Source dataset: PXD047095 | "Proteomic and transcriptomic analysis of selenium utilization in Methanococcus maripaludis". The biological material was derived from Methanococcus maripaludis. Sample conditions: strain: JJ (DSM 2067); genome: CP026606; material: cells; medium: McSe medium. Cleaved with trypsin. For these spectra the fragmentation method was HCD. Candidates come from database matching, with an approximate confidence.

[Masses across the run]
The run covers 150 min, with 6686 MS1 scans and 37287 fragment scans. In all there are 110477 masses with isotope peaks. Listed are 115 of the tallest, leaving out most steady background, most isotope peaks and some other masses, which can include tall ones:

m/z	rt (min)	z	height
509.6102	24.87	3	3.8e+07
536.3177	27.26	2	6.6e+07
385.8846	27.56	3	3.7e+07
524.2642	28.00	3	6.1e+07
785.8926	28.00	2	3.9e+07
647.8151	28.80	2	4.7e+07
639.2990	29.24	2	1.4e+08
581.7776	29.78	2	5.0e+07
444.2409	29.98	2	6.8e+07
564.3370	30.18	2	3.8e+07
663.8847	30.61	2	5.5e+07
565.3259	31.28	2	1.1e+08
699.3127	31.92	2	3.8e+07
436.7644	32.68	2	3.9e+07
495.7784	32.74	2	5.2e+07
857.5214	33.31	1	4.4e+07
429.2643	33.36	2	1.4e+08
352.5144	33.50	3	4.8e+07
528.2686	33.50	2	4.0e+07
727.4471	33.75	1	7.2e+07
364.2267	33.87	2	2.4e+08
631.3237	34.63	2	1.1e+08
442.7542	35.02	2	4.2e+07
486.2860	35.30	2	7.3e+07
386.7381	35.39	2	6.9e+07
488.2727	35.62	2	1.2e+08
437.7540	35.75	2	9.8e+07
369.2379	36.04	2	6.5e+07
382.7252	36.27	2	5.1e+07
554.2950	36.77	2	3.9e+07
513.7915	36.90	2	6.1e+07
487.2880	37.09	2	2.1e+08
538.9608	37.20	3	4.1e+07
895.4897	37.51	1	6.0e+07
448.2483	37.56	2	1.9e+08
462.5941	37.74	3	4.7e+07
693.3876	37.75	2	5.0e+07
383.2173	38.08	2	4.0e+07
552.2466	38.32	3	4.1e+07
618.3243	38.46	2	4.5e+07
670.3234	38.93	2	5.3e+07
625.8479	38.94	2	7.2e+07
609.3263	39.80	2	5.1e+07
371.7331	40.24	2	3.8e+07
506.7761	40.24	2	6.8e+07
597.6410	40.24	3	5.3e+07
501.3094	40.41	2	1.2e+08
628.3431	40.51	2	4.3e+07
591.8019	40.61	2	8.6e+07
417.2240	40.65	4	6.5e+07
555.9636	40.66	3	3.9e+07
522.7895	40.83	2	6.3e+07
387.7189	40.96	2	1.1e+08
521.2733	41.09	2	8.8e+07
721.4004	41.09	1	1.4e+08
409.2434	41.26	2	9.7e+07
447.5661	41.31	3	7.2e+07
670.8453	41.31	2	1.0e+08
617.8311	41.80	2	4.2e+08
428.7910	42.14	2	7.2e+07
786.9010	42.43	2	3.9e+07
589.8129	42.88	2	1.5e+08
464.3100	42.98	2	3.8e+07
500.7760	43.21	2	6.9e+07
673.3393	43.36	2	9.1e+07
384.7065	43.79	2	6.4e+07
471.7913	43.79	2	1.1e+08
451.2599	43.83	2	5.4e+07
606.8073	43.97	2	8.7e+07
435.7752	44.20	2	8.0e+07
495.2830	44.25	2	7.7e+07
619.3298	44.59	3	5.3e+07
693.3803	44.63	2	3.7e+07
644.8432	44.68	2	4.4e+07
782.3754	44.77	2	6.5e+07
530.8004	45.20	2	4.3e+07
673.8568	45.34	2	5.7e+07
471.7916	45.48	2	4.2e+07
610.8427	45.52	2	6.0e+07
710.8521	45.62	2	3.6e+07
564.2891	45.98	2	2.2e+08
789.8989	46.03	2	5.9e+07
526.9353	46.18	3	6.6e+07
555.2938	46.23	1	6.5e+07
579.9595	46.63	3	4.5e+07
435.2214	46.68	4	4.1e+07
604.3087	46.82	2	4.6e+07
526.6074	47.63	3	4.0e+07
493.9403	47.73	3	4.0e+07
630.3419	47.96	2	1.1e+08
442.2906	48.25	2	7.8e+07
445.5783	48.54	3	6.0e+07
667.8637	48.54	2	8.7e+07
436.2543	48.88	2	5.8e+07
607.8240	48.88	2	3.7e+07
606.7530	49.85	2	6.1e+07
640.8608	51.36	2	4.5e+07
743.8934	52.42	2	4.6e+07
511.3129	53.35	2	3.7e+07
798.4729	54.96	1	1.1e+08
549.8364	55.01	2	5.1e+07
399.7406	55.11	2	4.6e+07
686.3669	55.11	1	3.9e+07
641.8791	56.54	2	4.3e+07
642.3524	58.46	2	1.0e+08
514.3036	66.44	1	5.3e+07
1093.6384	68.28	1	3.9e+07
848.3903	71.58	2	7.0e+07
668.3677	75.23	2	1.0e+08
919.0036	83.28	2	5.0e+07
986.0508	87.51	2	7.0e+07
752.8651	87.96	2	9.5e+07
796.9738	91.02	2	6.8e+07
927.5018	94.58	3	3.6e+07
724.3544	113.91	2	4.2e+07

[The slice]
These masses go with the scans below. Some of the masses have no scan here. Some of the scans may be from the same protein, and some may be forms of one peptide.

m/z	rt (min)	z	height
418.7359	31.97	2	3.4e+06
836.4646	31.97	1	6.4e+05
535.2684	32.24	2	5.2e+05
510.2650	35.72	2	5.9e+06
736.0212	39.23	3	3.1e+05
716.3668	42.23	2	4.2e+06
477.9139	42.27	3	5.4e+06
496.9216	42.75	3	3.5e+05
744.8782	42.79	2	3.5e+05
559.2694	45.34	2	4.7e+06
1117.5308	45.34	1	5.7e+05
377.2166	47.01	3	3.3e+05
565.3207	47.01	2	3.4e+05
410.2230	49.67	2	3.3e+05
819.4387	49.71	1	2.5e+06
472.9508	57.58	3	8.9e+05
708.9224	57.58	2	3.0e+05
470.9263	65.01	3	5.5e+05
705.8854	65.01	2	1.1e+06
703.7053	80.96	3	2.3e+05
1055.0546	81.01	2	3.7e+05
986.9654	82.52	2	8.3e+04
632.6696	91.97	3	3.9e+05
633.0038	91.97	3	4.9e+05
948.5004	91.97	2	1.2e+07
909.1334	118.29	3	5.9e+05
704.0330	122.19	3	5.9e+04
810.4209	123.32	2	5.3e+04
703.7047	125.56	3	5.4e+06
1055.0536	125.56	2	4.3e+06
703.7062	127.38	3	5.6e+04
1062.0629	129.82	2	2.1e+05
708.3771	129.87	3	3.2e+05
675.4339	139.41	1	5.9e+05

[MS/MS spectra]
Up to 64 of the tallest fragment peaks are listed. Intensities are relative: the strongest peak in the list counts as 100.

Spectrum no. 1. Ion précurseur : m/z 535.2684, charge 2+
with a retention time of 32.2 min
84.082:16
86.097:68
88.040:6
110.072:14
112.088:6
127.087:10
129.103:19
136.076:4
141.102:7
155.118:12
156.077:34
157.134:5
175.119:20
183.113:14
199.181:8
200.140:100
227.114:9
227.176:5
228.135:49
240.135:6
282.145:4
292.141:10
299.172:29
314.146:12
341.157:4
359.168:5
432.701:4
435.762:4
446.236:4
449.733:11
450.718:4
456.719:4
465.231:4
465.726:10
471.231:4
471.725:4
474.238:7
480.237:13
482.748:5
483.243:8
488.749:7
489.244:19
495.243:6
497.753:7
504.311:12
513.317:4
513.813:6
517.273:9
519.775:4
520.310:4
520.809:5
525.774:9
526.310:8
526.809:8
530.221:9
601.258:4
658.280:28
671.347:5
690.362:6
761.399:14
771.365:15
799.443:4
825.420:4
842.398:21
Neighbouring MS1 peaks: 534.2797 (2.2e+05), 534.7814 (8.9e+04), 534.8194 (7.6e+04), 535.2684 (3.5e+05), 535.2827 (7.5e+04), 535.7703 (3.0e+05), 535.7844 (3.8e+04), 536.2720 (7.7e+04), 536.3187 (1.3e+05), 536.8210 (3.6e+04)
Putative peptide: NIALGASESAH, very high, 99%
Matched peaks:
L/I immonium 86.097
H immonium 110.072
y1 156.077
a2 200.140
y2 227.114
b2 228.135
b3-NH3 282.145
b3 299.172
y3 314.146
y5 530.221
y6 601.258
y7 658.280
y8 771.365
y9 842.398

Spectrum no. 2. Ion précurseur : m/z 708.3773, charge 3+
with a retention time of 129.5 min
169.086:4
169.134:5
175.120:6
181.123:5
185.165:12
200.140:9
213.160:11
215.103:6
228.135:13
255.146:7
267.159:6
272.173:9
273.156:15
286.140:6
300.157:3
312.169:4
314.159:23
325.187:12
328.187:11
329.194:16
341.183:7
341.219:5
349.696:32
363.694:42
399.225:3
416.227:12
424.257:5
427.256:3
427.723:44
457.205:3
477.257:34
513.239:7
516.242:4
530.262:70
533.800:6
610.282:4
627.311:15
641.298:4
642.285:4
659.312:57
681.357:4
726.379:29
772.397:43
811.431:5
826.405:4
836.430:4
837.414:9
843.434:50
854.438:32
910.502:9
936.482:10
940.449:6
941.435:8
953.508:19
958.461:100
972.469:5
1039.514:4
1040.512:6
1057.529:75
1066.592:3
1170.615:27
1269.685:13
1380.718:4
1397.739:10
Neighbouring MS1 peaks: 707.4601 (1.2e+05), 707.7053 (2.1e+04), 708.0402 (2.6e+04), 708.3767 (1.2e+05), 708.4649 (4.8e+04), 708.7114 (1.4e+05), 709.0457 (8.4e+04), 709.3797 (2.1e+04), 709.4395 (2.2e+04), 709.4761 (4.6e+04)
Putative peptide: TKE(cam)NPVQVLVDALENSGPR, very low, 20% / (cam)-TKENPVQVLVDALENSGPR, very low, 20% / TK(cam)ENPVQVLVDALENSGPR, very low, 20%
The peaks do not settle the modification site.
Matched peaks for the leading candidate:
y1 175.120
int(VL-CO) 185.165
int(VQ-CO) 200.140
int(VL) 213.160
int(VD) 215.103
int(VQ) 228.135
y2-NH3 255.146
y2 272.173
int(VDA) 286.140
int(DAL) 300.157
y3-NH3 312.169
b5^2 314.159
int(PVQ) 325.187
int(LVD) 328.187
y3 329.194
int(QVL) 341.219
b6^2 363.694
int(LVDA) 399.225
y4 416.227
int(PVQV) 424.257
int(VLVD) 427.256
b7^2 427.723
b8^2 477.257
b4 530.262
b9^2 533.800
b5-NH3 610.282
b5 627.311
y6-H2O 641.298
y6-NH3 642.285
y6 659.312
b6 726.379
y7 772.397
y8-NH3 826.405
b7-H2O 836.430
b7-NH3 837.414
y8 843.434
b7 854.438
b8-NH3 936.482
y9-H2O 940.449
y9-NH3 941.435
b8 953.508
y9 958.461
y10-H2O 1039.514
y10-NH3 1040.512
y10 1057.529
b9 1066.592
y11 1170.615
y12 1269.685
y13-NH3 1380.718
y13 1397.739

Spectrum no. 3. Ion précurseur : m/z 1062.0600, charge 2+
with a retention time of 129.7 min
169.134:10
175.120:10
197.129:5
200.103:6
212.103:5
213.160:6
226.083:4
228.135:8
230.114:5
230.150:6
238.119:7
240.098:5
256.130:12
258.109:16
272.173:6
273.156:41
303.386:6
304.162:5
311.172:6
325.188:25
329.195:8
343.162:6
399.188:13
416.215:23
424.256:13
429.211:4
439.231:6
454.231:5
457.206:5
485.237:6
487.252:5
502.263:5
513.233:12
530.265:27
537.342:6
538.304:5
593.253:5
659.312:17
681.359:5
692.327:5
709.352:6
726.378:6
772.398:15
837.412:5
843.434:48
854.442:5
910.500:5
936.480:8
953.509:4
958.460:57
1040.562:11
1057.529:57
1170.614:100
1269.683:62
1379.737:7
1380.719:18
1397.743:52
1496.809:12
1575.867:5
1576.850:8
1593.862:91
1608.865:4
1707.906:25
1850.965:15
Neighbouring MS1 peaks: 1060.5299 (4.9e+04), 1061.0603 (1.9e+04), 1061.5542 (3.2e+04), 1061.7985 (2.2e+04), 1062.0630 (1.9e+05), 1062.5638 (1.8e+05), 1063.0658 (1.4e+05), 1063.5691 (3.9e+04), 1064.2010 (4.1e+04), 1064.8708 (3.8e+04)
Putative peptide: (cam)-TKENPVQVLVDALENSGPR, low, 50% / TKE(cam)NPVQVLVDALENSGPR, very low, 20%
The peaks do not settle the modification site.
Matched peaks for the leading candidate:
int(PV-CO) 169.134
y1 175.120
int(PV) 197.129
int(NP) 212.103
int(VL) 213.160
int(VQ) 228.135
y2 272.173
int(NPV) 311.172
int(PVQ) 325.188
y3 329.195
b3-NH3 399.188
b3 416.215
int(PVQV) 424.256
int(NPVQ) 439.231
b4-NH3 513.233
int(PVQVL) 537.342
y6 659.312
b6-NH3 709.352
b6 726.378
y7 772.398
b7-NH3 837.412
y8 843.434
b7 854.442
b8-NH3 936.480
b8 953.509
y9 958.460
y10 1057.529
y11 1170.614
y12 1269.683
y13-H2O 1379.737
y13-NH3 1380.719
y13 1397.743
y14 1496.809
b14 1593.862
b15 1707.906

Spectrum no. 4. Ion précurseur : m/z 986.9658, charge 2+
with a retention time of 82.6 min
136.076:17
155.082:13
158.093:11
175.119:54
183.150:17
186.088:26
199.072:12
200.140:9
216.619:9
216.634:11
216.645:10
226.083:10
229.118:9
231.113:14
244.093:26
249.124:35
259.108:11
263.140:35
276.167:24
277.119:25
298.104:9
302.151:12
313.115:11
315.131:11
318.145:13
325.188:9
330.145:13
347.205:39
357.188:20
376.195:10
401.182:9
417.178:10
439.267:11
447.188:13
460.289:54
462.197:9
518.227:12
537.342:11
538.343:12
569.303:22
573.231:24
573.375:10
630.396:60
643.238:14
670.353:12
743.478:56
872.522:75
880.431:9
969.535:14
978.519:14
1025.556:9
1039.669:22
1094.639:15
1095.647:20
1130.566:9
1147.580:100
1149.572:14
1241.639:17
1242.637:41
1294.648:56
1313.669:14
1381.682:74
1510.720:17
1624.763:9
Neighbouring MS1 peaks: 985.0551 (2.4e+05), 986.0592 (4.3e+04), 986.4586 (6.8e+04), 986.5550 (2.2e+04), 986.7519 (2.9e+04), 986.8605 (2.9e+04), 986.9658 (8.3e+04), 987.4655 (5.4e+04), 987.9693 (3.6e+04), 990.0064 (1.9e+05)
Putative peptide: EFANESFC(cam)DEIGILATR with an M+1 precursor, very high, 99%
Matched peaks:
y1-NH3 158.093
y1 175.119
int(AN) 186.088
int(NE-H2O) 226.083
int(NE) 244.093
a2 249.124
b2-H2O 259.108
y2 276.167
b2 277.119
int(ANE) 315.131
b3-H2O 330.145
y3 347.205
y4 460.289
b4 462.197
b5-H2O 573.231
y5 573.375
y6 630.396
y7 743.478
y8 872.522
y9-H2O 969.535
y10 1147.580
y11 1294.648
y12 1381.682
y13 1510.720
y14 1624.763

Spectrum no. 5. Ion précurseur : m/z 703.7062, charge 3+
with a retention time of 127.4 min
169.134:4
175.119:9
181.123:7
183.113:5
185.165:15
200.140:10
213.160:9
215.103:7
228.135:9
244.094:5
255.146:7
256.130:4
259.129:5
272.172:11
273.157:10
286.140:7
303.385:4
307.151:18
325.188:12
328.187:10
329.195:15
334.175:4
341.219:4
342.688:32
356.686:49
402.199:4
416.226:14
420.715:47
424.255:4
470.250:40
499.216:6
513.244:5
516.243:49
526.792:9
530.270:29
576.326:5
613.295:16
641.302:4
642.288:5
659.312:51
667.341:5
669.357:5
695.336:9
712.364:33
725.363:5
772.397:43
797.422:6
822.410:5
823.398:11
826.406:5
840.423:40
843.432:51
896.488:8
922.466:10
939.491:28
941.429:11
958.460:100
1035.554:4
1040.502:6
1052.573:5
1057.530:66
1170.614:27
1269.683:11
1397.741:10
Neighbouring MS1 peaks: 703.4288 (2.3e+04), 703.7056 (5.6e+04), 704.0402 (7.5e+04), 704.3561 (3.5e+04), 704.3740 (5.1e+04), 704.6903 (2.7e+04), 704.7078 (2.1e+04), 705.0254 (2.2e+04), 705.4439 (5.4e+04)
Putative peptide: (carb)-TKENPVQVLVDALENSGPR, high, 90%
Matched peaks:
y1 175.119
int(VL-CO) 185.165
int(VQ-CO) 200.140
int(VL) 213.160
int(VD) 215.103
int(VQ) 228.135
int(EN) 244.094
b2-H2O 255.146
b2-NH3 256.130
y2 272.172
b2 273.157
int(VDA) 286.140
b5^2 307.151
int(PVQ) 325.188
int(LVD) 328.187
y3 329.195
int(QVL) 341.219
b6^2 356.686
b3 402.199
y4 416.226
b7^2 420.715
int(PVQV) 424.255
b8^2 470.250
b4-NH3 499.216
y5-NH3 513.244
b4 516.243
b9^2 526.792
y5 530.270
b10^2 576.326
b5 613.295
y6-H2O 641.302
y6-NH3 642.288
y6 659.312
b12^2 669.357
b6-NH3 695.336
b6 712.364
y7 772.397
b7-H2O 822.410
b7-NH3 823.398
y8-NH3 826.406
b7 840.423
y8 843.432
b8-NH3 922.466
b8 939.491
y9-NH3 941.429
y9 958.460
b9-NH3 1035.554
y10-NH3 1040.502
b9 1052.573
y10 1057.530
y11 1170.614
y12 1269.683
y13 1397.741

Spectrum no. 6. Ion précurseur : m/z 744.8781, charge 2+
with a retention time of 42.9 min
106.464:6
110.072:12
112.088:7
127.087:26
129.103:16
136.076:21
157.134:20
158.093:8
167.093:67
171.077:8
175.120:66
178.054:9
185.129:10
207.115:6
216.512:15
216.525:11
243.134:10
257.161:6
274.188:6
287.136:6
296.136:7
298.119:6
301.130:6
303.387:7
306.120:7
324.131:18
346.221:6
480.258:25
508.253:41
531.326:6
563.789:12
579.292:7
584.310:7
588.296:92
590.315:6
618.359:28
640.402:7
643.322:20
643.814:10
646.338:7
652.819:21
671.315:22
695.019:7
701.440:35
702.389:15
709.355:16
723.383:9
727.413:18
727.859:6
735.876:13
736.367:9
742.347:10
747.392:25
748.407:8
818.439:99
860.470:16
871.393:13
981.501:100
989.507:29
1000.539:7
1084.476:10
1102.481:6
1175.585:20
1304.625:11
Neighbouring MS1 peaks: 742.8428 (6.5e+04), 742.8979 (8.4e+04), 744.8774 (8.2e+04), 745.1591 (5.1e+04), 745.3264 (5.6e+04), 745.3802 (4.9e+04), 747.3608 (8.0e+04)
Putative peptide: ALEH(cam)YAESSGIVR, moderate, 75%
Matched peaks:
H immonium 110.072
R-NH3 immonium 112.088
Y immonium 136.076
a2 157.134
y1-NH3 158.093
y1 175.120
b2 185.129
int(LE) 243.134
y2-NH3 257.161
y2 274.188
int(EH(cam)-CO) 296.136
int(EH(cam)-H2O) 306.120
int(EH(cam)) 324.131
a4 480.258
b4 508.253
y5 531.326
y10-H2O^2 579.292
y10^2 588.296
y6 618.359
a5 643.322
y11-H2O^2 643.814
y11^2 652.819
b5 671.315
y12^2 709.355
precursor-H2O^2 735.876
precursor-NH3^2 736.367
b6 742.347
y8 818.439
b7 871.393
y9 981.501
b10-H2O 1084.476
b10 1102.481
y10 1175.585
y11 1304.625

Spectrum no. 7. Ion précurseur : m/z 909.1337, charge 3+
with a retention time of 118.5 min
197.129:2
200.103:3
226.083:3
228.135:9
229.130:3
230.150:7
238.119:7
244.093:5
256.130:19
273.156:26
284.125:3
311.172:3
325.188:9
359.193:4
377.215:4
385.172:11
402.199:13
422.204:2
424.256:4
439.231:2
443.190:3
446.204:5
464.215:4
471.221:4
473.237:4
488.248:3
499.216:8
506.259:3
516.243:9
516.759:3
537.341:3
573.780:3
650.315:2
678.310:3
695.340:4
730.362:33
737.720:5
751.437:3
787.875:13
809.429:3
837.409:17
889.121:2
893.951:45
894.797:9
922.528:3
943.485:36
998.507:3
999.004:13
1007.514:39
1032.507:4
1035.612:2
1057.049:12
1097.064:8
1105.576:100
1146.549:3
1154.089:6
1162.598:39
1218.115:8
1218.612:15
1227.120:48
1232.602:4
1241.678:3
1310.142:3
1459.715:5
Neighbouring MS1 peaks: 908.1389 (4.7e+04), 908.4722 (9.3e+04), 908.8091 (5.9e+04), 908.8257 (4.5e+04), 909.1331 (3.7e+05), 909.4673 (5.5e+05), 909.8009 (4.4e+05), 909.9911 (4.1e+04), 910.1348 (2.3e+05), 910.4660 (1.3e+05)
Compared with scan 5, this peptide measures about 616.28 Da heavier. Recurring here: that scan's b2, b3 and b4. Shifted by that mass: scan 5's y4 to 1032.507 (y9 here), y5 to 1146.549 (y10 here), y8 to 1459.715 (y13 here).
Putative peptide: TK(carb)ENPVQVLVDALENSGPREETTR, high, 90%
Matched peaks:
int(PV) 197.129
int(EN-H2O) 226.083
int(VQ) 228.135
int(EN) 244.093
b2-NH3 256.130
b2 273.156
int(NPV) 311.172
int(PVQ) 325.188
y3 377.215
b3-NH3 385.172
b3 402.199
int(PVQV) 424.256
int(NPVQ) 439.231
y8^2 473.237
y4-H2O 488.248
b4-NH3 499.216
y4 506.259
b4 516.243
y9^2 516.759
int(PVQVL) 537.341
y10^2 573.780
b6-NH3 695.340
y13^2 730.362
y14^2 787.875
y15^2 837.409
y16^2 893.951
y17^2 943.485
y18-H2O^2 998.507
y18-NH3^2 999.004
y18^2 1007.514
y9 1032.507
y19^2 1057.049
y20-NH3^2 1097.064
y20^2 1105.576
y10 1146.549
y21-NH3^2 1154.089
y21^2 1162.598
y22-H2O^2 1218.115
y22-NH3^2 1218.612
y22^2 1227.120
y13 1459.715

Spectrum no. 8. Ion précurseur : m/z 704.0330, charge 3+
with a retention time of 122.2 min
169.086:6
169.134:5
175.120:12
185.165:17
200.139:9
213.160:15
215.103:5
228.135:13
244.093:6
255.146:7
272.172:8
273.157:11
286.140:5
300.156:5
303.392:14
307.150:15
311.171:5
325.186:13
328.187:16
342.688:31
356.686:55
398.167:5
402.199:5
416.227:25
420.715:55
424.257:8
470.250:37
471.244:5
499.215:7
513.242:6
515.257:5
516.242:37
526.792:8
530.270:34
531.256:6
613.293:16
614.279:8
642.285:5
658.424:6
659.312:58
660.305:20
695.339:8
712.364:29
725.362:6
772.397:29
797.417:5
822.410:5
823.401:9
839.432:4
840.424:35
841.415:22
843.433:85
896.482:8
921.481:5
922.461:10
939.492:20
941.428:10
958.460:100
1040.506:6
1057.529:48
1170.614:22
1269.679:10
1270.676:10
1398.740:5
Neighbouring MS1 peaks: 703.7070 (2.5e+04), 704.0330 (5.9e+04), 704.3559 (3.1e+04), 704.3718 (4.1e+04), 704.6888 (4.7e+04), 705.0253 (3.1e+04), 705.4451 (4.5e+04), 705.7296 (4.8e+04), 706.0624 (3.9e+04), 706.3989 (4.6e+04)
Relative to scan 5, the neutral mass is about 0.98 Da heavier. Shared peaks include that scan's y5, y6, y7, y8, y9, y10, y11 and y12. Shifted by that mass: that scan's b5 to 614.279.
Putative peptide: TKE(co2)NPVQVLVDALENSGPR, low, 60%
Matched peaks:
y1 175.120
int(VL-CO) 185.165
int(VQ-CO) 200.139
int(VL) 213.160
int(VD) 215.103
int(VQ) 228.135
int(EN) 244.093
y2-NH3 255.146
y2 272.172
int(VDA) 286.140
int(DAL) 300.156
int(NPV) 311.171
int(PVQ) 325.186
int(LVD) 328.187
y4 416.227
int(PVQV) 424.257
b4-H2O 499.215
y5-NH3 513.242
y5 530.270
b5 614.279
y6-NH3 642.285
y6 659.312
b6-H2O 695.339
y7 772.397
b7-H2O 823.401
y8 843.433
b8-H2O 922.461
y9-NH3 941.428
y9 958.460
y10-NH3 1040.506
y10 1057.529
y11 1170.614
y12 1269.679
y12+i 1270.676

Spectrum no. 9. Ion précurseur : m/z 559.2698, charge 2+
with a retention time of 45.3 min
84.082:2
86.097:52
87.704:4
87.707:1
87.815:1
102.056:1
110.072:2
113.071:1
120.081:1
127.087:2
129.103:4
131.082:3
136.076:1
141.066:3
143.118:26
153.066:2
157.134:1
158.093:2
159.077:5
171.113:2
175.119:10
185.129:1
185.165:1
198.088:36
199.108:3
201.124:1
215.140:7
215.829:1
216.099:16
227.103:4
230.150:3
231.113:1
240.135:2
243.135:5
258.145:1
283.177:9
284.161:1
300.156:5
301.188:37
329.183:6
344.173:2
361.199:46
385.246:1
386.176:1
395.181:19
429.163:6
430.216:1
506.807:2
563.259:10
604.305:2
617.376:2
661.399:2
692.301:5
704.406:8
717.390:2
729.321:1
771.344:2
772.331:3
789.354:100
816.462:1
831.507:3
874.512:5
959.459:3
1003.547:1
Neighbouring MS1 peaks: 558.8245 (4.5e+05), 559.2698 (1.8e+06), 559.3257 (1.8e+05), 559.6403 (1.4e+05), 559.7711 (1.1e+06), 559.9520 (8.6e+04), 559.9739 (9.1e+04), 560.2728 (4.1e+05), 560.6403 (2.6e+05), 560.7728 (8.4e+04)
Putative peptide: ASGIPESDWR, very high, 99%
Matched peaks:
L/I immonium 86.097
E immonium 102.056
a2 131.082
b2-H2O 141.066
int(GI-CO) 143.118
y1-NH3 158.093
b2 159.077
int(GI) 171.113
y1 175.119
b3-H2O 198.088
int(PE-CO) 199.108
b3 216.099
int(PE) 227.103
int(SGI-H2O) 240.135
int(SGI) 258.145
a4 301.188
b4 329.183
y2-NH3 344.173
y2 361.199
y6-H2O^2 386.176
y6^2 395.181
int(PESD) 429.163
y4 563.259
y5 692.301
y6-H2O 771.344
y6-NH3 772.331
y6 789.354
y8 959.459

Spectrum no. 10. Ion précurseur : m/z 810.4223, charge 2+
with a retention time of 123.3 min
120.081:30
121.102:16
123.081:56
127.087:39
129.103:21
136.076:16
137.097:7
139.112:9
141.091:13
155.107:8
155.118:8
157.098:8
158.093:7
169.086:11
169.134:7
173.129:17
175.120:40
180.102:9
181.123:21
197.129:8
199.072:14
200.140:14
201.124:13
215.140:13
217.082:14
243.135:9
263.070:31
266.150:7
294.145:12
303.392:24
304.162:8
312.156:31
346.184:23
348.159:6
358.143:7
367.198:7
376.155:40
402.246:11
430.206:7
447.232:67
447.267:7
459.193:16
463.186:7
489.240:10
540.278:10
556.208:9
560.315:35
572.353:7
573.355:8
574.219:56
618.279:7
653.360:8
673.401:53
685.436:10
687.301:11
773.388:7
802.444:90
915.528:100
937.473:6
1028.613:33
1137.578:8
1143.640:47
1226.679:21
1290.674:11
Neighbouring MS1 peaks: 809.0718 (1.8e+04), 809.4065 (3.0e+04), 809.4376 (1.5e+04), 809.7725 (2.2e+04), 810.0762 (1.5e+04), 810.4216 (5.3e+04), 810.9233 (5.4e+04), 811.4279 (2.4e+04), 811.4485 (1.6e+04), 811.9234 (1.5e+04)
Putative peptide: ESIM(ox)DLLELITGNR, very high, 99%
Matched peaks:
y1-NH3 158.093
int(SI-CO) 173.129
y1 175.120
int(IT-H2O) 197.129
b2-H2O 199.072
int(SI) 201.124
int(IT) 215.140
b2 217.082
int(LE) 243.135
int(M(ox)D) 263.070
b3-H2O 312.156
y3 346.184
int(SIM(ox)) 348.159
int(IM(ox)D) 376.155
y4-NH3 430.206
y4 447.232
b4-H2O 459.193
int(SIM(ox)D) 463.186
int(IM(ox)DL) 489.240
y5 560.315
b5-H2O 574.219
y6 673.401
b6-H2O 687.301
y7 802.444
y8 915.528
y9 1028.613
y10 1143.640
y11-CH4SO 1226.679
y11 1290.674

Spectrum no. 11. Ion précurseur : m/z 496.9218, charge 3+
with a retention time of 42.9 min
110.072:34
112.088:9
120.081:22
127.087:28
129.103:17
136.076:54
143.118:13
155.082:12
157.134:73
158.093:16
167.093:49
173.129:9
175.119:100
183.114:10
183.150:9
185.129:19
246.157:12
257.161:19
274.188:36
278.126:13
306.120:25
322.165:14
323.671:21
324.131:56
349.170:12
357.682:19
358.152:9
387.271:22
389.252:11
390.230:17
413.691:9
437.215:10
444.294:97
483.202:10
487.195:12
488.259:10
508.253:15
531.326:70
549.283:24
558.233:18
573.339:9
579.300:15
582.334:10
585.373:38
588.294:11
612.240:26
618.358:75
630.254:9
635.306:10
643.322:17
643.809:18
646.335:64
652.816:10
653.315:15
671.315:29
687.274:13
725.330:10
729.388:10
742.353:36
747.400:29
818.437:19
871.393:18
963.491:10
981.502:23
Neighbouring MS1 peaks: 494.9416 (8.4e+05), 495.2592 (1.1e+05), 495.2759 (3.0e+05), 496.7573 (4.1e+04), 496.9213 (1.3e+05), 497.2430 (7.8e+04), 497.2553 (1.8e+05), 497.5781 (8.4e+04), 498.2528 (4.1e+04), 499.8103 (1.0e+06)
Putative peptide: ALEH(cam)YAESSGIVR, moderate, 70%
Matched peaks:
H immonium 110.072
R-NH3 immonium 112.088
Y immonium 136.076
a2 157.134
y1-NH3 158.093
y1 175.119
b2 185.129
y2-NH3 257.161
y2 274.188
int(EH(cam)-H2O) 306.120
int(EH(cam)) 324.131
int(H(cam)Y) 358.152
y3 387.271
int(LEH(cam)) 437.215
y4 444.294
int(EH(cam)Y) 487.195
b4 508.253
y5 531.326
int(EH(cam)YA) 558.233
y10^2 588.294
y6 618.358
a5 643.322
y11-H2O^2 643.809
y11^2 652.816
y11^2+i 653.315
b5 671.315
y7-H2O 729.388
b6 742.353
y7 747.400
y8 818.437
b7 871.393
y9-H2O 963.491
y9 981.502

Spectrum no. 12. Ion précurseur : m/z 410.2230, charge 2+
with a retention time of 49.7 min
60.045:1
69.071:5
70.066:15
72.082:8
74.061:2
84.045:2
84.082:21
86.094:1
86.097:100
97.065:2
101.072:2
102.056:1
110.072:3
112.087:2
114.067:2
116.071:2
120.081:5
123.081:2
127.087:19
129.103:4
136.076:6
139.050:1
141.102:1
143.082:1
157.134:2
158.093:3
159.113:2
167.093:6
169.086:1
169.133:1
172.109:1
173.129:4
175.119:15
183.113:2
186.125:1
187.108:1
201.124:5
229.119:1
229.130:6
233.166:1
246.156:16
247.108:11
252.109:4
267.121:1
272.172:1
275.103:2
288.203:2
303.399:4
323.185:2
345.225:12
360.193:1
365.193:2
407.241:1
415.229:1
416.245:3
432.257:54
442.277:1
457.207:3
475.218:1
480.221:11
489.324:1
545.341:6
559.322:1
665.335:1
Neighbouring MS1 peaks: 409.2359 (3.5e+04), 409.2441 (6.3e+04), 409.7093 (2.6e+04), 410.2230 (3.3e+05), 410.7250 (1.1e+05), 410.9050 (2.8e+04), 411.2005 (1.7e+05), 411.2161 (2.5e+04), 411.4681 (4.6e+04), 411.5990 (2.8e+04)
Putative peptide: (pyro)-QYISVAR, very high, 99%
Matched peaks:
S immonium 60.045
V immonium 72.082
a1 84.045
L/I immonium 86.097
Q immonium 101.072
R-NH3 immonium 112.087
Y immonium 136.076
y1-NH3 158.093
int(SV-CO) 159.113
int(IS-CO) 173.129
y1 175.119
int(IS-H2O) 183.113
int(SV) 187.108
int(IS) 201.124
y2-NH3 229.130
y2 246.156
a2 247.108
b2 275.103
y3 345.225
a3 360.193
y4-NH3 415.229
y4 432.257
b4-H2O 457.207
b4 475.218
y5 545.341

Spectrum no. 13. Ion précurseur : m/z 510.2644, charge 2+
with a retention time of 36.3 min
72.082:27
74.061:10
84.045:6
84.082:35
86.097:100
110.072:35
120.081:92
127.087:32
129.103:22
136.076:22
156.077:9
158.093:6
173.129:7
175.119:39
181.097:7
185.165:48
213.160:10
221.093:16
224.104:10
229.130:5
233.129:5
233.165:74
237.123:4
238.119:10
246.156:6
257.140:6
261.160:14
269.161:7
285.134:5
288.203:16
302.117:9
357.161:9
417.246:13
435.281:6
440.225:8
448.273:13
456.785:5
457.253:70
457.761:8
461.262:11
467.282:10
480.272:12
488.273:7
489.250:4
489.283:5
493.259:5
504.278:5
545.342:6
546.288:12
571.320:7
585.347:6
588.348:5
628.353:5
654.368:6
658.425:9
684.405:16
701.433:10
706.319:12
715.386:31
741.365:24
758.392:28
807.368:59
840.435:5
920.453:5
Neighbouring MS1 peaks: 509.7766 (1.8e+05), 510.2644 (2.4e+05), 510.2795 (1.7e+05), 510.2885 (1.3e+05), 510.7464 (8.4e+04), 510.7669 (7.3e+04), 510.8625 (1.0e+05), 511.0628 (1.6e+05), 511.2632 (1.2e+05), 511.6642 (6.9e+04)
Putative peptide: VITC(cam)ELER, very high, 99%
Matched peaks:
V immonium 72.082
T immonium 74.061
E-H2O immonium 84.045
L/I immonium 86.097
y1-NH3 158.093
y1 175.119
a2 185.165
b2 213.160
y3 417.246
y4 546.288
y5 706.319
y6 807.368
y7 920.453

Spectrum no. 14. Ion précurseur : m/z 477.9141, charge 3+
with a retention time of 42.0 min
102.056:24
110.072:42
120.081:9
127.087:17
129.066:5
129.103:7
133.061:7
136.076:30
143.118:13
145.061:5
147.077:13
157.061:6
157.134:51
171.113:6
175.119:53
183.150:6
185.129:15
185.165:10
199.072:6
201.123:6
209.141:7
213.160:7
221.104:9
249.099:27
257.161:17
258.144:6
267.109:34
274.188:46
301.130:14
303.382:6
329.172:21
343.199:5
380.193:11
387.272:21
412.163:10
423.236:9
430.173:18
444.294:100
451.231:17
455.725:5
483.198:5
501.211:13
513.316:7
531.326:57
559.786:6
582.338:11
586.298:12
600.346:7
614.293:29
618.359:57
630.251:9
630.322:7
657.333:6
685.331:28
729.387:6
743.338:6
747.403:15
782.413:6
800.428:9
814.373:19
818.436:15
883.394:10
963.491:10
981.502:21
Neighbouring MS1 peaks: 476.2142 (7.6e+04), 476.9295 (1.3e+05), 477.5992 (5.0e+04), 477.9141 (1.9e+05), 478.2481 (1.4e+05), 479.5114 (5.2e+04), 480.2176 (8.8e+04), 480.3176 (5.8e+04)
Putative peptide: ALEHYAESSGIVR, very high, 99%
Matched peaks:
E immonium 102.056
H immonium 110.072
Y immonium 136.076
int(GI-CO) 143.118
int(SG) 145.061
a2 157.134
int(GI) 171.113
y1 175.119
b2 185.129
int(IV-CO) 185.165
int(IV) 213.160
int(EH-H2O) 249.099
y2-NH3 257.161
int(SGI) 258.144
int(EH) 267.109
y2 274.188
int(HY) 301.130
int(LEH) 380.193
y3 387.272
int(EHY-H2O) 412.163
a4 423.236
int(EHY) 430.173
y4 444.294
b4 451.231
int(EHYA) 501.211
y5-H2O 513.316
y5 531.326
y10^2 559.786
a5 586.298
y6-H2O 600.346
b5 614.293
y6 618.359
a6 657.333
b6 685.331
y7-H2O 729.387
y7 747.403
y8-H2O 800.428
b7 814.373
y8 818.436
b8-H2O 883.394
y9-H2O 963.491
y9 981.502

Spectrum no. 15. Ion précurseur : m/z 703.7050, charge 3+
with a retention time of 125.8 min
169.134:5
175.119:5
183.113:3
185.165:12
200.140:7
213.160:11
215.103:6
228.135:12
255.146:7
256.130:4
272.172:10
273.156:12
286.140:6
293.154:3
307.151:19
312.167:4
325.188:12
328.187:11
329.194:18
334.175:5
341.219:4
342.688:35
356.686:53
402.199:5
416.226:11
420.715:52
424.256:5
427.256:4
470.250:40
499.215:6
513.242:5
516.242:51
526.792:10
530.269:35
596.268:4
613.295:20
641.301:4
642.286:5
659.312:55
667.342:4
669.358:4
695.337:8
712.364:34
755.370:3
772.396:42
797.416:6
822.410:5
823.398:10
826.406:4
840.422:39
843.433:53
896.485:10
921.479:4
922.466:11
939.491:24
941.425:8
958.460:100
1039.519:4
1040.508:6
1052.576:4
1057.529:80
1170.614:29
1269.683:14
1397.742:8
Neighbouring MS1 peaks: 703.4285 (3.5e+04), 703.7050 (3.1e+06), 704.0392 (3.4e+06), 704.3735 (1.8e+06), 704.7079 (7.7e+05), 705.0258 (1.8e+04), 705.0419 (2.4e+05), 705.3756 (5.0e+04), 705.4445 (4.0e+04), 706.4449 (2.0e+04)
The same precursor as scan 5, but 2 min earlier. Recurring here: that scan's y6, y7, y8, y9, y10, y11, y12 and y13.
Putative peptide: (carb)-TKENPVQVLVDALENSGPR, moderate, 80% / TK(carb)ENPVQVLVDALENSGPR, very low, 5%
The peaks do not settle the modification site.
Matched peaks for the leading candidate:
y1 175.119
int(VL-CO) 185.165
int(VQ-CO) 200.140
int(VL) 213.160
int(VD) 215.103
int(VQ) 228.135
b2-H2O 255.146
b2-NH3 256.130
y2 272.172
b2 273.156
int(VDA) 286.140
b5^2 307.151
y3-NH3 312.167
int(PVQ) 325.188
int(LVD) 328.187
y3 329.194
int(QVL) 341.219
b6^2 356.686
b3 402.199
y4 416.226
b7^2 420.715
int(PVQV) 424.256
int(VLVD) 427.256
b8^2 470.250
b4-NH3 499.215
y5-NH3 513.242
b4 516.242
b9^2 526.792
y5 530.269
b5-NH3 596.268
b5 613.295
y6-H2O 641.301
y6-NH3 642.286
y6 659.312
b12^2 669.358
b6-NH3 695.337
b6 712.364
y7-NH3 755.370
y7 772.396
b7-H2O 822.410
b7-NH3 823.398
y8-NH3 826.406
b7 840.422
y8 843.433
b8-H2O 921.479
b8-NH3 922.466
b8 939.491
y9-NH3 941.425
y9 958.460
y10-H2O 1039.519
y10-NH3 1040.508
b9 1052.576
y10 1057.529
y11 1170.614
y12 1269.683
y13 1397.742

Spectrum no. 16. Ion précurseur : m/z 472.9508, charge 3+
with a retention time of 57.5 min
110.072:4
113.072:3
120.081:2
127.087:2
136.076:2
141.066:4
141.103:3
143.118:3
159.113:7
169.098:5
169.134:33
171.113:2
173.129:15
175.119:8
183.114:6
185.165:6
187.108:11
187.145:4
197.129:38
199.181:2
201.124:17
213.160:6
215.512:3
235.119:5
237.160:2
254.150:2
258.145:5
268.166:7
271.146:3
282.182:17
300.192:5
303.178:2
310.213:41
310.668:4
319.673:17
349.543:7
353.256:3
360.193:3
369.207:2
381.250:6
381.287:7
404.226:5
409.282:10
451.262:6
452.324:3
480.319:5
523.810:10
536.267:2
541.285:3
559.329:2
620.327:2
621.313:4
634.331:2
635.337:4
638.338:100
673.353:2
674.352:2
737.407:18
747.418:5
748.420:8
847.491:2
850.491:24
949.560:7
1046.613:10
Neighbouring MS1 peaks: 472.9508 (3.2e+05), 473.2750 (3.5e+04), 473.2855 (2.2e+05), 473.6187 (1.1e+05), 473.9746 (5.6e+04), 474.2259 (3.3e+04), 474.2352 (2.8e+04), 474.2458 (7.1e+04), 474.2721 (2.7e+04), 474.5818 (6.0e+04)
Putative peptide: ISVAPVLVPHTAGR, very high, 99%
Matched peaks:
H immonium 110.072
int(AP-CO) 141.103
int(VA-CO) 143.118
int(SV-CO) 159.113
int(AP) 169.098
int(PV-CO) 169.134
int(VA) 171.113
a2 173.129
y1 175.119
b2-H2O 183.114
int(VL-CO) 185.165
int(SV) 187.108
int(PV) 197.129
b2 201.124
int(VL) 213.160
int(PH) 235.119
int(SVA) 258.145
int(VAP) 268.166
y5^2 271.146
b3-H2O 282.182
b3 300.192
y3 303.178
int(PVL) 310.213
y6-H2O^2 310.668
y6^2 319.673
y7^2 369.207
int(APVL) 381.250
y4 404.226
int(PVLV) 409.282
y10^2 523.810
y5 541.285
y11^2 559.329
y6-H2O 620.327
y6-NH3 621.313
y6 638.338
y7 737.407
y8 850.491
y9 949.560
y10 1046.613

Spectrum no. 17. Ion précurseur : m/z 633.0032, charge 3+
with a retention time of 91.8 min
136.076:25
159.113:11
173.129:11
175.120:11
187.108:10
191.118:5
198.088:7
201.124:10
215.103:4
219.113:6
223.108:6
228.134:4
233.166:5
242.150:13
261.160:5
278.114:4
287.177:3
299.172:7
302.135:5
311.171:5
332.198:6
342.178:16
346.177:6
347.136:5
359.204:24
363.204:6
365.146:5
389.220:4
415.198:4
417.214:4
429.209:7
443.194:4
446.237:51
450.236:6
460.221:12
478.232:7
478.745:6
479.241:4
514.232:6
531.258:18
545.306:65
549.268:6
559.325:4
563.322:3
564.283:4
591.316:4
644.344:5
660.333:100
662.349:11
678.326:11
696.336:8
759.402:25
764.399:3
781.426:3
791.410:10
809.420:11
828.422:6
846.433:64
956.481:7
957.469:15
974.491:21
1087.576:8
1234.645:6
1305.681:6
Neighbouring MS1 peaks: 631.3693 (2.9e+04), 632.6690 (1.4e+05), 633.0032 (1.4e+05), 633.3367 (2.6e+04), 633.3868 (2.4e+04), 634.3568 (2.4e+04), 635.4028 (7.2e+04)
Putative peptide: ISYGGIAFLQSVDVSPSR with an M+1 precursor, very high, 99%
Matched peaks:
Y immonium 136.076
int(SV-CO) 159.113
a2 173.129
y1 175.120
int(SV) 187.108
int(AF-CO) 191.118
b2 201.124
int(VD) 215.103
int(AF) 219.113
int(GGI) 228.134
int(FL-CO) 233.166
int(LQ) 242.150
int(FL) 261.160
int(YGG) 278.114
int(GGIA) 299.172
int(SVD) 302.135
int(IAF) 332.198
y3-NH3 342.178
b3-H2O 346.177
y3 359.204
int(SYGG) 365.146
int(FLQ) 389.220
y4-NH3 429.209
y4 446.237
a5 450.236
b5-H2O 460.221
b5 478.232
y9-H2O^2 478.745
y9-NH3^2 479.241
y5 545.306
a6 563.322
b6 591.316
b7-H2O 644.344
y6 660.333
b7 662.349
y7 759.402
a8 781.426
b8-H2O 791.410
b8 809.420
y8-H2O 828.422
y8 846.433
y9-H2O 956.481
y9-NH3 957.469
y9 974.491
y10 1087.576
y11 1234.645
y12 1305.681

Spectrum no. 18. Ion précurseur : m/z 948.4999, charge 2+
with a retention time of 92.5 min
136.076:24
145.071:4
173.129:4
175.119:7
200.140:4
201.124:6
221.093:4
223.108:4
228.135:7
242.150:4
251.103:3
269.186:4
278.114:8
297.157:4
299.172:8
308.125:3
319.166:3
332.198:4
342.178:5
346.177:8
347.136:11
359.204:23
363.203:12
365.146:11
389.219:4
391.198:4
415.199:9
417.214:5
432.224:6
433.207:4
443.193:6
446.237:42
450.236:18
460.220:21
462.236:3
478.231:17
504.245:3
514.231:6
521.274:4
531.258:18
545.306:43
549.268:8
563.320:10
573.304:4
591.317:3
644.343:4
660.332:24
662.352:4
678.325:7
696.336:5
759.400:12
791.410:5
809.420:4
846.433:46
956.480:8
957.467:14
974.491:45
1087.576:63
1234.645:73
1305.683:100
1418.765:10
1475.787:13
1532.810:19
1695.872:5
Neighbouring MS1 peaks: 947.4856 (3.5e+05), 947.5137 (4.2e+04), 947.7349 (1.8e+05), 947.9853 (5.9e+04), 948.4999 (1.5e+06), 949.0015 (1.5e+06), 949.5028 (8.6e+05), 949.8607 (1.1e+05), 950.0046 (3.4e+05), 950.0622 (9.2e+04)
Putative peptide: ISYGGIAFLQSVDVSPSR, very high, 99%
Matched peaks:
Y immonium 136.076
a2 173.129
y1 175.119
b2 201.124
int(YG) 221.093
int(SY-CO) 223.108
int(GGI) 228.135
int(LQ) 242.150
int(SY) 251.103
int(YGG) 278.114
int(GGIA) 299.172
int(SYG) 308.125
int(IAF) 332.198
y3-NH3 342.178
b3-H2O 346.177
y3 359.204
int(SYGG) 365.146
int(FLQ) 389.219
int(YGGI) 391.198
y4 446.237
a5 450.236
b5-H2O 460.220
b5 478.231
y5 545.306
a6 563.320
b6-H2O 573.304
b6 591.317
b7-H2O 644.343
y6 660.332
b7 662.352
y7 759.400
b8-H2O 791.410
b8 809.420
y8 846.433
y9-H2O 956.480
y9-NH3 957.467
y9 974.491
y10 1087.576
y11 1234.645
y12 1305.683
y13 1418.765
y14 1475.787
y15 1532.810
y16 1695.872

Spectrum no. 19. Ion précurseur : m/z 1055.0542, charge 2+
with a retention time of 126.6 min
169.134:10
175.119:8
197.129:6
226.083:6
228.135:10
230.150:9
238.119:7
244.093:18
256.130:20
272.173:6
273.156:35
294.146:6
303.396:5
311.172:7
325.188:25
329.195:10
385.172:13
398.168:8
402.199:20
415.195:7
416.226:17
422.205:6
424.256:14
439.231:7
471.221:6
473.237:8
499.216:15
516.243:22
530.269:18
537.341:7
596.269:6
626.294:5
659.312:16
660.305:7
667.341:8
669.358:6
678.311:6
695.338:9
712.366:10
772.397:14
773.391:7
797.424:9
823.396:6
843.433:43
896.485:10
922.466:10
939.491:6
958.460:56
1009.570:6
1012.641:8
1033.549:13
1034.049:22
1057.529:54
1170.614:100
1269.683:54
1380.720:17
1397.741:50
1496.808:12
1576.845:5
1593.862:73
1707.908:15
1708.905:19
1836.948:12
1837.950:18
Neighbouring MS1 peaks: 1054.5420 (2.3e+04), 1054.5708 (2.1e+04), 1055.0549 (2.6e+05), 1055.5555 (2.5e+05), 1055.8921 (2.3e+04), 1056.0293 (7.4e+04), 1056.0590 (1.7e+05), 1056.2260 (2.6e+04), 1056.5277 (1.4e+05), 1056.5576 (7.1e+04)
The same neutral mass as scan 5, in a different charge state. A modification may sit on another residue here, which would move the fragments between the two sites. Shared peaks include scan 5's y6, y7, y8, y9, y10, y11, y12 and y13.
Putative peptide: TK(carb)ENPVQVLVDALENSGPR, high, 90%
Matched peaks:
int(PV-CO) 169.134
y1 175.119
int(PV) 197.129
int(EN-H2O) 226.083
int(VQ) 228.135
int(EN) 244.093
b2-NH3 256.130
y2 272.173
b2 273.156
int(NPV) 311.172
int(PVQ) 325.188
y3 329.195
b3-NH3 385.172
b3 402.199
int(K(carb)EN) 415.195
y4 416.226
int(PVQV) 424.256
int(NPVQ) 439.231
y9-NH3^2 471.221
b4-NH3 499.216
b4 516.243
y5 530.269
int(PVQVL) 537.341
b5-NH3 596.269
y6 659.312
b12^2 669.358
b6-NH3 695.338
b6 712.366
y7 772.397
b7-NH3 823.396
y8 843.433
b8-NH3 922.466
b8 939.491
y9 958.460
y10 1057.529
y11 1170.614
y12 1269.683
y13-NH3 1380.720
y13 1397.741
y14 1496.808
y15-NH3 1576.845
y15 1593.862
y16 1707.908
y16+i 1708.905
y17 1836.948
y17+i 1837.950

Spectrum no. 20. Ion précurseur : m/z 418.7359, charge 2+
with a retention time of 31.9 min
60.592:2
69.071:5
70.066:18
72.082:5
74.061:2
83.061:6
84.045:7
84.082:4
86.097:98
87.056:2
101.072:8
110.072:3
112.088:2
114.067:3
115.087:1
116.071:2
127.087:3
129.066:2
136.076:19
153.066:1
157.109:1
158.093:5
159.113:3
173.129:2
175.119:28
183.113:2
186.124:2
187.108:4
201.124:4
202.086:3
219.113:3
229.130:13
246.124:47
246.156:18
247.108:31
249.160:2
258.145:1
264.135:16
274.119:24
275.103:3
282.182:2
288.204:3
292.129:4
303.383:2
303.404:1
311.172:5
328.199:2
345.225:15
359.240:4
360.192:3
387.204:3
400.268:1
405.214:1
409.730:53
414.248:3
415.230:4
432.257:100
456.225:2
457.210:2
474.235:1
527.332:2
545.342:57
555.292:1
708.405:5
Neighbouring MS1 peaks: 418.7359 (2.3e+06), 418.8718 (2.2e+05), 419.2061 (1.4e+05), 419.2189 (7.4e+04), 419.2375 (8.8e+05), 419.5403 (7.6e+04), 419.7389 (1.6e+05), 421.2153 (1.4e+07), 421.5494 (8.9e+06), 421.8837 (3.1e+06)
Compared with scan 12, this peptide measures about 17.03 Da heavier. Shared peaks include that scan's y1, y2, y3, y4 and y5. Shifted by that mass: that scan's b2 to 292.129.
Putative peptide: QYISVAR, very high, 99%
Matched peaks:
V immonium 72.082
Q-NH3 immonium 84.045
L/I immonium 86.097
a1 101.072
R-NH3 immonium 112.088
Y immonium 136.076
y1-H2O 157.109
y1-NH3 158.093
int(SV-CO) 159.113
int(IS-CO) 173.129
y1 175.119
int(IS-H2O) 183.113
int(SV) 187.108
int(IS) 201.124
y2-NH3 229.130
y2 246.156
int(SVA) 258.145
a2 264.135
b2-H2O 274.119
b2-NH3 275.103
b2 292.129
y3-NH3 328.199
y3 345.225
b3-H2O 387.204
b3 405.214
precursor-H2O^2 409.730
y4-H2O 414.248
y4-NH3 415.230
y4 432.257
b4-H2O 474.235
y5-H2O 527.332
y5 545.342
y6 708.405

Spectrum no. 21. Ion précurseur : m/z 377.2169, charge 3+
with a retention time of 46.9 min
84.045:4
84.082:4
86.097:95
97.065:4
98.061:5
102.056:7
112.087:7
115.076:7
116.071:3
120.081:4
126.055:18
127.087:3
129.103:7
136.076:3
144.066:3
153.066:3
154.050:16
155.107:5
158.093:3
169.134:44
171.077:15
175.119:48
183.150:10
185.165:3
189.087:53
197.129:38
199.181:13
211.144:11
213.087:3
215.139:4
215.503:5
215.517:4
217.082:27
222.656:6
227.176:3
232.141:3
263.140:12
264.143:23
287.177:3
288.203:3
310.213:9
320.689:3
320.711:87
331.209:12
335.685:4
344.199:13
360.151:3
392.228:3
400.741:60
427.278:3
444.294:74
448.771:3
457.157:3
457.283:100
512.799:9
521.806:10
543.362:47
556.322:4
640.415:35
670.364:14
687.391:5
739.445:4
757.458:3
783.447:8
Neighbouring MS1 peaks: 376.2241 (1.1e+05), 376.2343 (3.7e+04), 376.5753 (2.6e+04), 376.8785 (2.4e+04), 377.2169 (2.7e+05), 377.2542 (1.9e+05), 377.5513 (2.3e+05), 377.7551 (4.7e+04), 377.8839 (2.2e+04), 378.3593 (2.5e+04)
Putative peptide: SEILNELRR, very high, 99%
Matched peaks:
E-H2O immonium 84.045
L/I immonium 86.097
E immonium 102.056
R-NH3 immonium 112.087
y1-NH3 158.093
y1 175.119
a2 189.087
int(IL-CO) 199.181
b2 217.082
y3^2 222.656
int(IL) 227.176
y4^2 287.177
y5-NH3^2 335.685
y5^2 344.199
y6-NH3^2 392.228
y6^2 400.741
y3-NH3 427.278
y7-NH3^2 448.771
y7^2 457.283
y8-H2O^2 512.799
y8^2 521.806
y4-NH3 556.322
y5-NH3 670.364
y5 687.391
y6-NH3 783.447
Further peaks fit a co-eluting peptide: IPVLVGR, charge 2, m/z 377.25; its peaks: b2 211.144, y2 232.141, b3 310.213, y3 331.209, y4 444.294, y5 543.362, y6 640.415

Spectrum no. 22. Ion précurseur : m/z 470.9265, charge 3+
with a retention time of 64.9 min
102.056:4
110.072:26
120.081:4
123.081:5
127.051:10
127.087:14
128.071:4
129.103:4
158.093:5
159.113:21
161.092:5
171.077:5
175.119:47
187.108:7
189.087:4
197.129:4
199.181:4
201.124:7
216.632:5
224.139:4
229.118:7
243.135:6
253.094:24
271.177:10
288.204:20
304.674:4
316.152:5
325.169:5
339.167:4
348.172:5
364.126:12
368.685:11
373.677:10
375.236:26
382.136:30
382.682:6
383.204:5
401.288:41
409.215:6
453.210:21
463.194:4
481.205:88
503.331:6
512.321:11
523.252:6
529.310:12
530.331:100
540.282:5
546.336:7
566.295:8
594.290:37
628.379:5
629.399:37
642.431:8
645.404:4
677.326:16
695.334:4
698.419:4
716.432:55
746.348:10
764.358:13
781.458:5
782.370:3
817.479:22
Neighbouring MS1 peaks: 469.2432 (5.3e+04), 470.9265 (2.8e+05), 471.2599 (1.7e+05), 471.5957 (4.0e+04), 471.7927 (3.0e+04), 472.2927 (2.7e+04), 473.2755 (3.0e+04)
Putative peptide: HDEVLTSVELIR, very high, 99%
Matched peaks:
E immonium 102.056
H immonium 110.072
b2^2 127.051
y1-NH3 158.093
int(SV-CO) 159.113
int(TS-CO) 161.092
int(TS-H2O) 171.077
y1 175.119
int(SV) 187.108
int(TS) 189.087
int(EV-CO) 201.124
int(EV) 229.118
int(EL) 243.135
b2 253.094
y2-NH3 271.177
y2 288.204
int(SVE) 316.152
b6-H2O^2 339.167
b6^2 348.172
b3-H2O 364.126
b3 382.136
b7-H2O^2 382.682
y3 401.288
a4 453.210
b4-H2O 463.194
b4 481.205
y4-H2O 512.321
y4 530.331
a5 566.295
b5 594.290
y5 629.399
b6-H2O 677.326
b6 695.334
y6-H2O 698.419
y6 716.432
b7-H2O 764.358
b7 782.370
y7 817.479

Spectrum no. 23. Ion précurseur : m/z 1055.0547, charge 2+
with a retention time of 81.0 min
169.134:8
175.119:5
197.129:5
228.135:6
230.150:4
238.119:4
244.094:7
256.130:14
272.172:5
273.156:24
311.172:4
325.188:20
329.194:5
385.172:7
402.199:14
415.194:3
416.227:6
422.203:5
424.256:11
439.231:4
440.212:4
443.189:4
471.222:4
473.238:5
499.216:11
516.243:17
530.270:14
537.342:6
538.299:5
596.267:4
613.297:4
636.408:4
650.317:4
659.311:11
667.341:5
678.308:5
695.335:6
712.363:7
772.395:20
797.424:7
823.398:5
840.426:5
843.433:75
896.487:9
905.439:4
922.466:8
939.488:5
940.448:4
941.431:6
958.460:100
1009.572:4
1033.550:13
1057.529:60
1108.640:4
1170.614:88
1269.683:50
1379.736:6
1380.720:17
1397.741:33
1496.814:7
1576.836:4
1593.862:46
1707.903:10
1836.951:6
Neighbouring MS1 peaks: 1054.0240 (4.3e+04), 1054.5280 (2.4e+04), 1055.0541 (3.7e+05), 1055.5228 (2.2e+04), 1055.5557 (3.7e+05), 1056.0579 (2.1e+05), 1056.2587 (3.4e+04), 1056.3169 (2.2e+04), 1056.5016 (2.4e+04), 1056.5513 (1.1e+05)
The same precursor as scan 19, but 46 min earlier. The peaks in common include scan 19's y10, y11, y12, y13, y14, y15, y16 and y17.
Putative peptide: TK(carb)ENPVQVLVDALENSGPR, high, 90%
Matched peaks:
int(PV-CO) 169.134
y1 175.119
int(PV) 197.129
int(VQ) 228.135
int(EN) 244.094
b2-NH3 256.130
y2 272.172
b2 273.156
int(NPV) 311.172
int(PVQ) 325.188
y3 329.194
b3-NH3 385.172
b3 402.199
int(K(carb)EN) 415.194
y4 416.227
int(PVQV) 424.256
int(NPVQ) 439.231
int(ENPV) 440.212
y9-NH3^2 471.222
b4-NH3 499.216
b4 516.243
y5 530.270
int(PVQVL) 537.342
b5-NH3 596.267
b5 613.297
int(PVQVLV) 636.408
y6 659.311
b6-NH3 695.335
b6 712.363
y7 772.395
b7-NH3 823.398
b7 840.426
y8 843.433
b8-NH3 922.466
b8 939.488
y9-H2O 940.448
y9-NH3 941.431
y9 958.460
y10 1057.529
y11 1170.614
y12 1269.683
y13-H2O 1379.736
y13-NH3 1380.720
y13 1397.741
y14 1496.814
y15-NH3 1576.836
y15 1593.862
y16 1707.903
y17 1836.951

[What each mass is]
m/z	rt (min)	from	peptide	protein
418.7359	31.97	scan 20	QYISVAR	pyrH
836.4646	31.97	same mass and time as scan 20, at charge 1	QYISVAR	pyrH
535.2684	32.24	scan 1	NIALGASESAH	rps7
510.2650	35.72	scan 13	VITC(cam)ELER	Energy-converting hydrogenase A subunit O (A0A7J9NT42)
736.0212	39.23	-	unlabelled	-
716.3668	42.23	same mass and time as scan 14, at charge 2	ALEHYAESSGIVR	Energy-converting hydrogenase A subunit O (A0A7J9NT42)
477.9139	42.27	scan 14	ALEHYAESSGIVR	Energy-converting hydrogenase A subunit O (A0A7J9NT42)
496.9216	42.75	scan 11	ALEH(cam)YAESSGIVR (uncertain)	Energy-converting hydrogenase A subunit O (A0A7J9NT42), if the peptide is right
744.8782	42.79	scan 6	ALEH(cam)YAESSGIVR (uncertain)	Energy-converting hydrogenase A subunit O (A0A7J9NT42), if the peptide is right
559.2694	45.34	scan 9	ASGIPESDWR	Energy-converting hydrogenase A subunit O (A0A7J9NT42)
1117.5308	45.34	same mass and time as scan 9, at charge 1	ASGIPESDWR	Energy-converting hydrogenase A subunit O (A0A7J9NT42)
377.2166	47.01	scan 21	SEILNELRR	tRNA-t(6)A37 methylthiotransferase (A0A7J9PTZ7)
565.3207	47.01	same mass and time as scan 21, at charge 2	SEILNELRR	tRNA-t(6)A37 methylthiotransferase (A0A7J9PTZ7)
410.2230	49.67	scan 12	(pyro)-QYISVAR	pyrH
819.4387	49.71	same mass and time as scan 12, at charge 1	(pyro)-QYISVAR	pyrH
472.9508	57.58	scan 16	ISVAPVLVPHTAGR	rps7
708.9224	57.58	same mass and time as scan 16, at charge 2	ISVAPVLVPHTAGR	rps7
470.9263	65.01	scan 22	HDEVLTSVELIR	Energy-converting hydrogenase A subunit O (A0A7J9NT42)
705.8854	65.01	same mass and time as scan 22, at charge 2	HDEVLTSVELIR	Energy-converting hydrogenase A subunit O (A0A7J9NT42)
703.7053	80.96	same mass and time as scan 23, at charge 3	TK(carb)ENPVQVLVDALENSGPR	rps7
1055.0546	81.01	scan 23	TK(carb)ENPVQVLVDALENSGPR	rps7
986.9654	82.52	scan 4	EFANESFC(cam)DEIGILATR with an M+1 precursor	pyrH
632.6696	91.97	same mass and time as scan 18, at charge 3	ISYGGIAFLQSVDVSPSR	rps7
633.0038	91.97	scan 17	ISYGGIAFLQSVDVSPSR with an M+1 precursor	rps7
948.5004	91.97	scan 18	ISYGGIAFLQSVDVSPSR	rps7
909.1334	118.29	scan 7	TK(carb)ENPVQVLVDALENSGPREETTR	rps7
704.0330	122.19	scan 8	TKE(co2)NPVQVLVDALENSGPR (uncertain)	rps7, if the peptide is right
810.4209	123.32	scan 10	ESIM(ox)DLLELITGNR	Energy-converting hydrogenase A subunit O (A0A7J9NT42)
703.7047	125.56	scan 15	(carb)-TKENPVQVLVDALENSGPR (site uncertain)	rps7
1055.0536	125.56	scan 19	TK(carb)ENPVQVLVDALENSGPR	rps7
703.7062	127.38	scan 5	(carb)-TKENPVQVLVDALENSGPR	rps7
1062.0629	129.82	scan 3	(cam)-TKENPVQVLVDALENSGPR (uncertain)	rps7, if the peptide is right
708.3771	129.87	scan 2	TKE(cam)NPVQVLVDALENSGPR (only a guess)	rps7, if the peptide is right
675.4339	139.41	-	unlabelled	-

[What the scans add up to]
- Scans 1, 5, 7, 15, 16, 17, 18, 19 and 23: 5 peptides of Small ribosomal subunit protein uS7 (rps7, Q6LXI3). These scans cover residues 25-38, 87-128 and 136-146 of its 188 residues. Scans 2, 3 and 8 may belong here too.
- Scans 4, 12 and 20: 2 peptides of Uridylate kinase (pyrH, Q6M086). These scans cover residues 52-75 of its 225 residues.
- Scans 9, 10, 13, 14 and 22: 5 peptides of Energy-converting hydrogenase A subunit O (HNP86_000264, A0A7J9NT42). These scans cover residues 94-101, 130-143, 217-226, 255-266 and 268-280 of its 375 residues. Scans 6 and 11 may belong here too.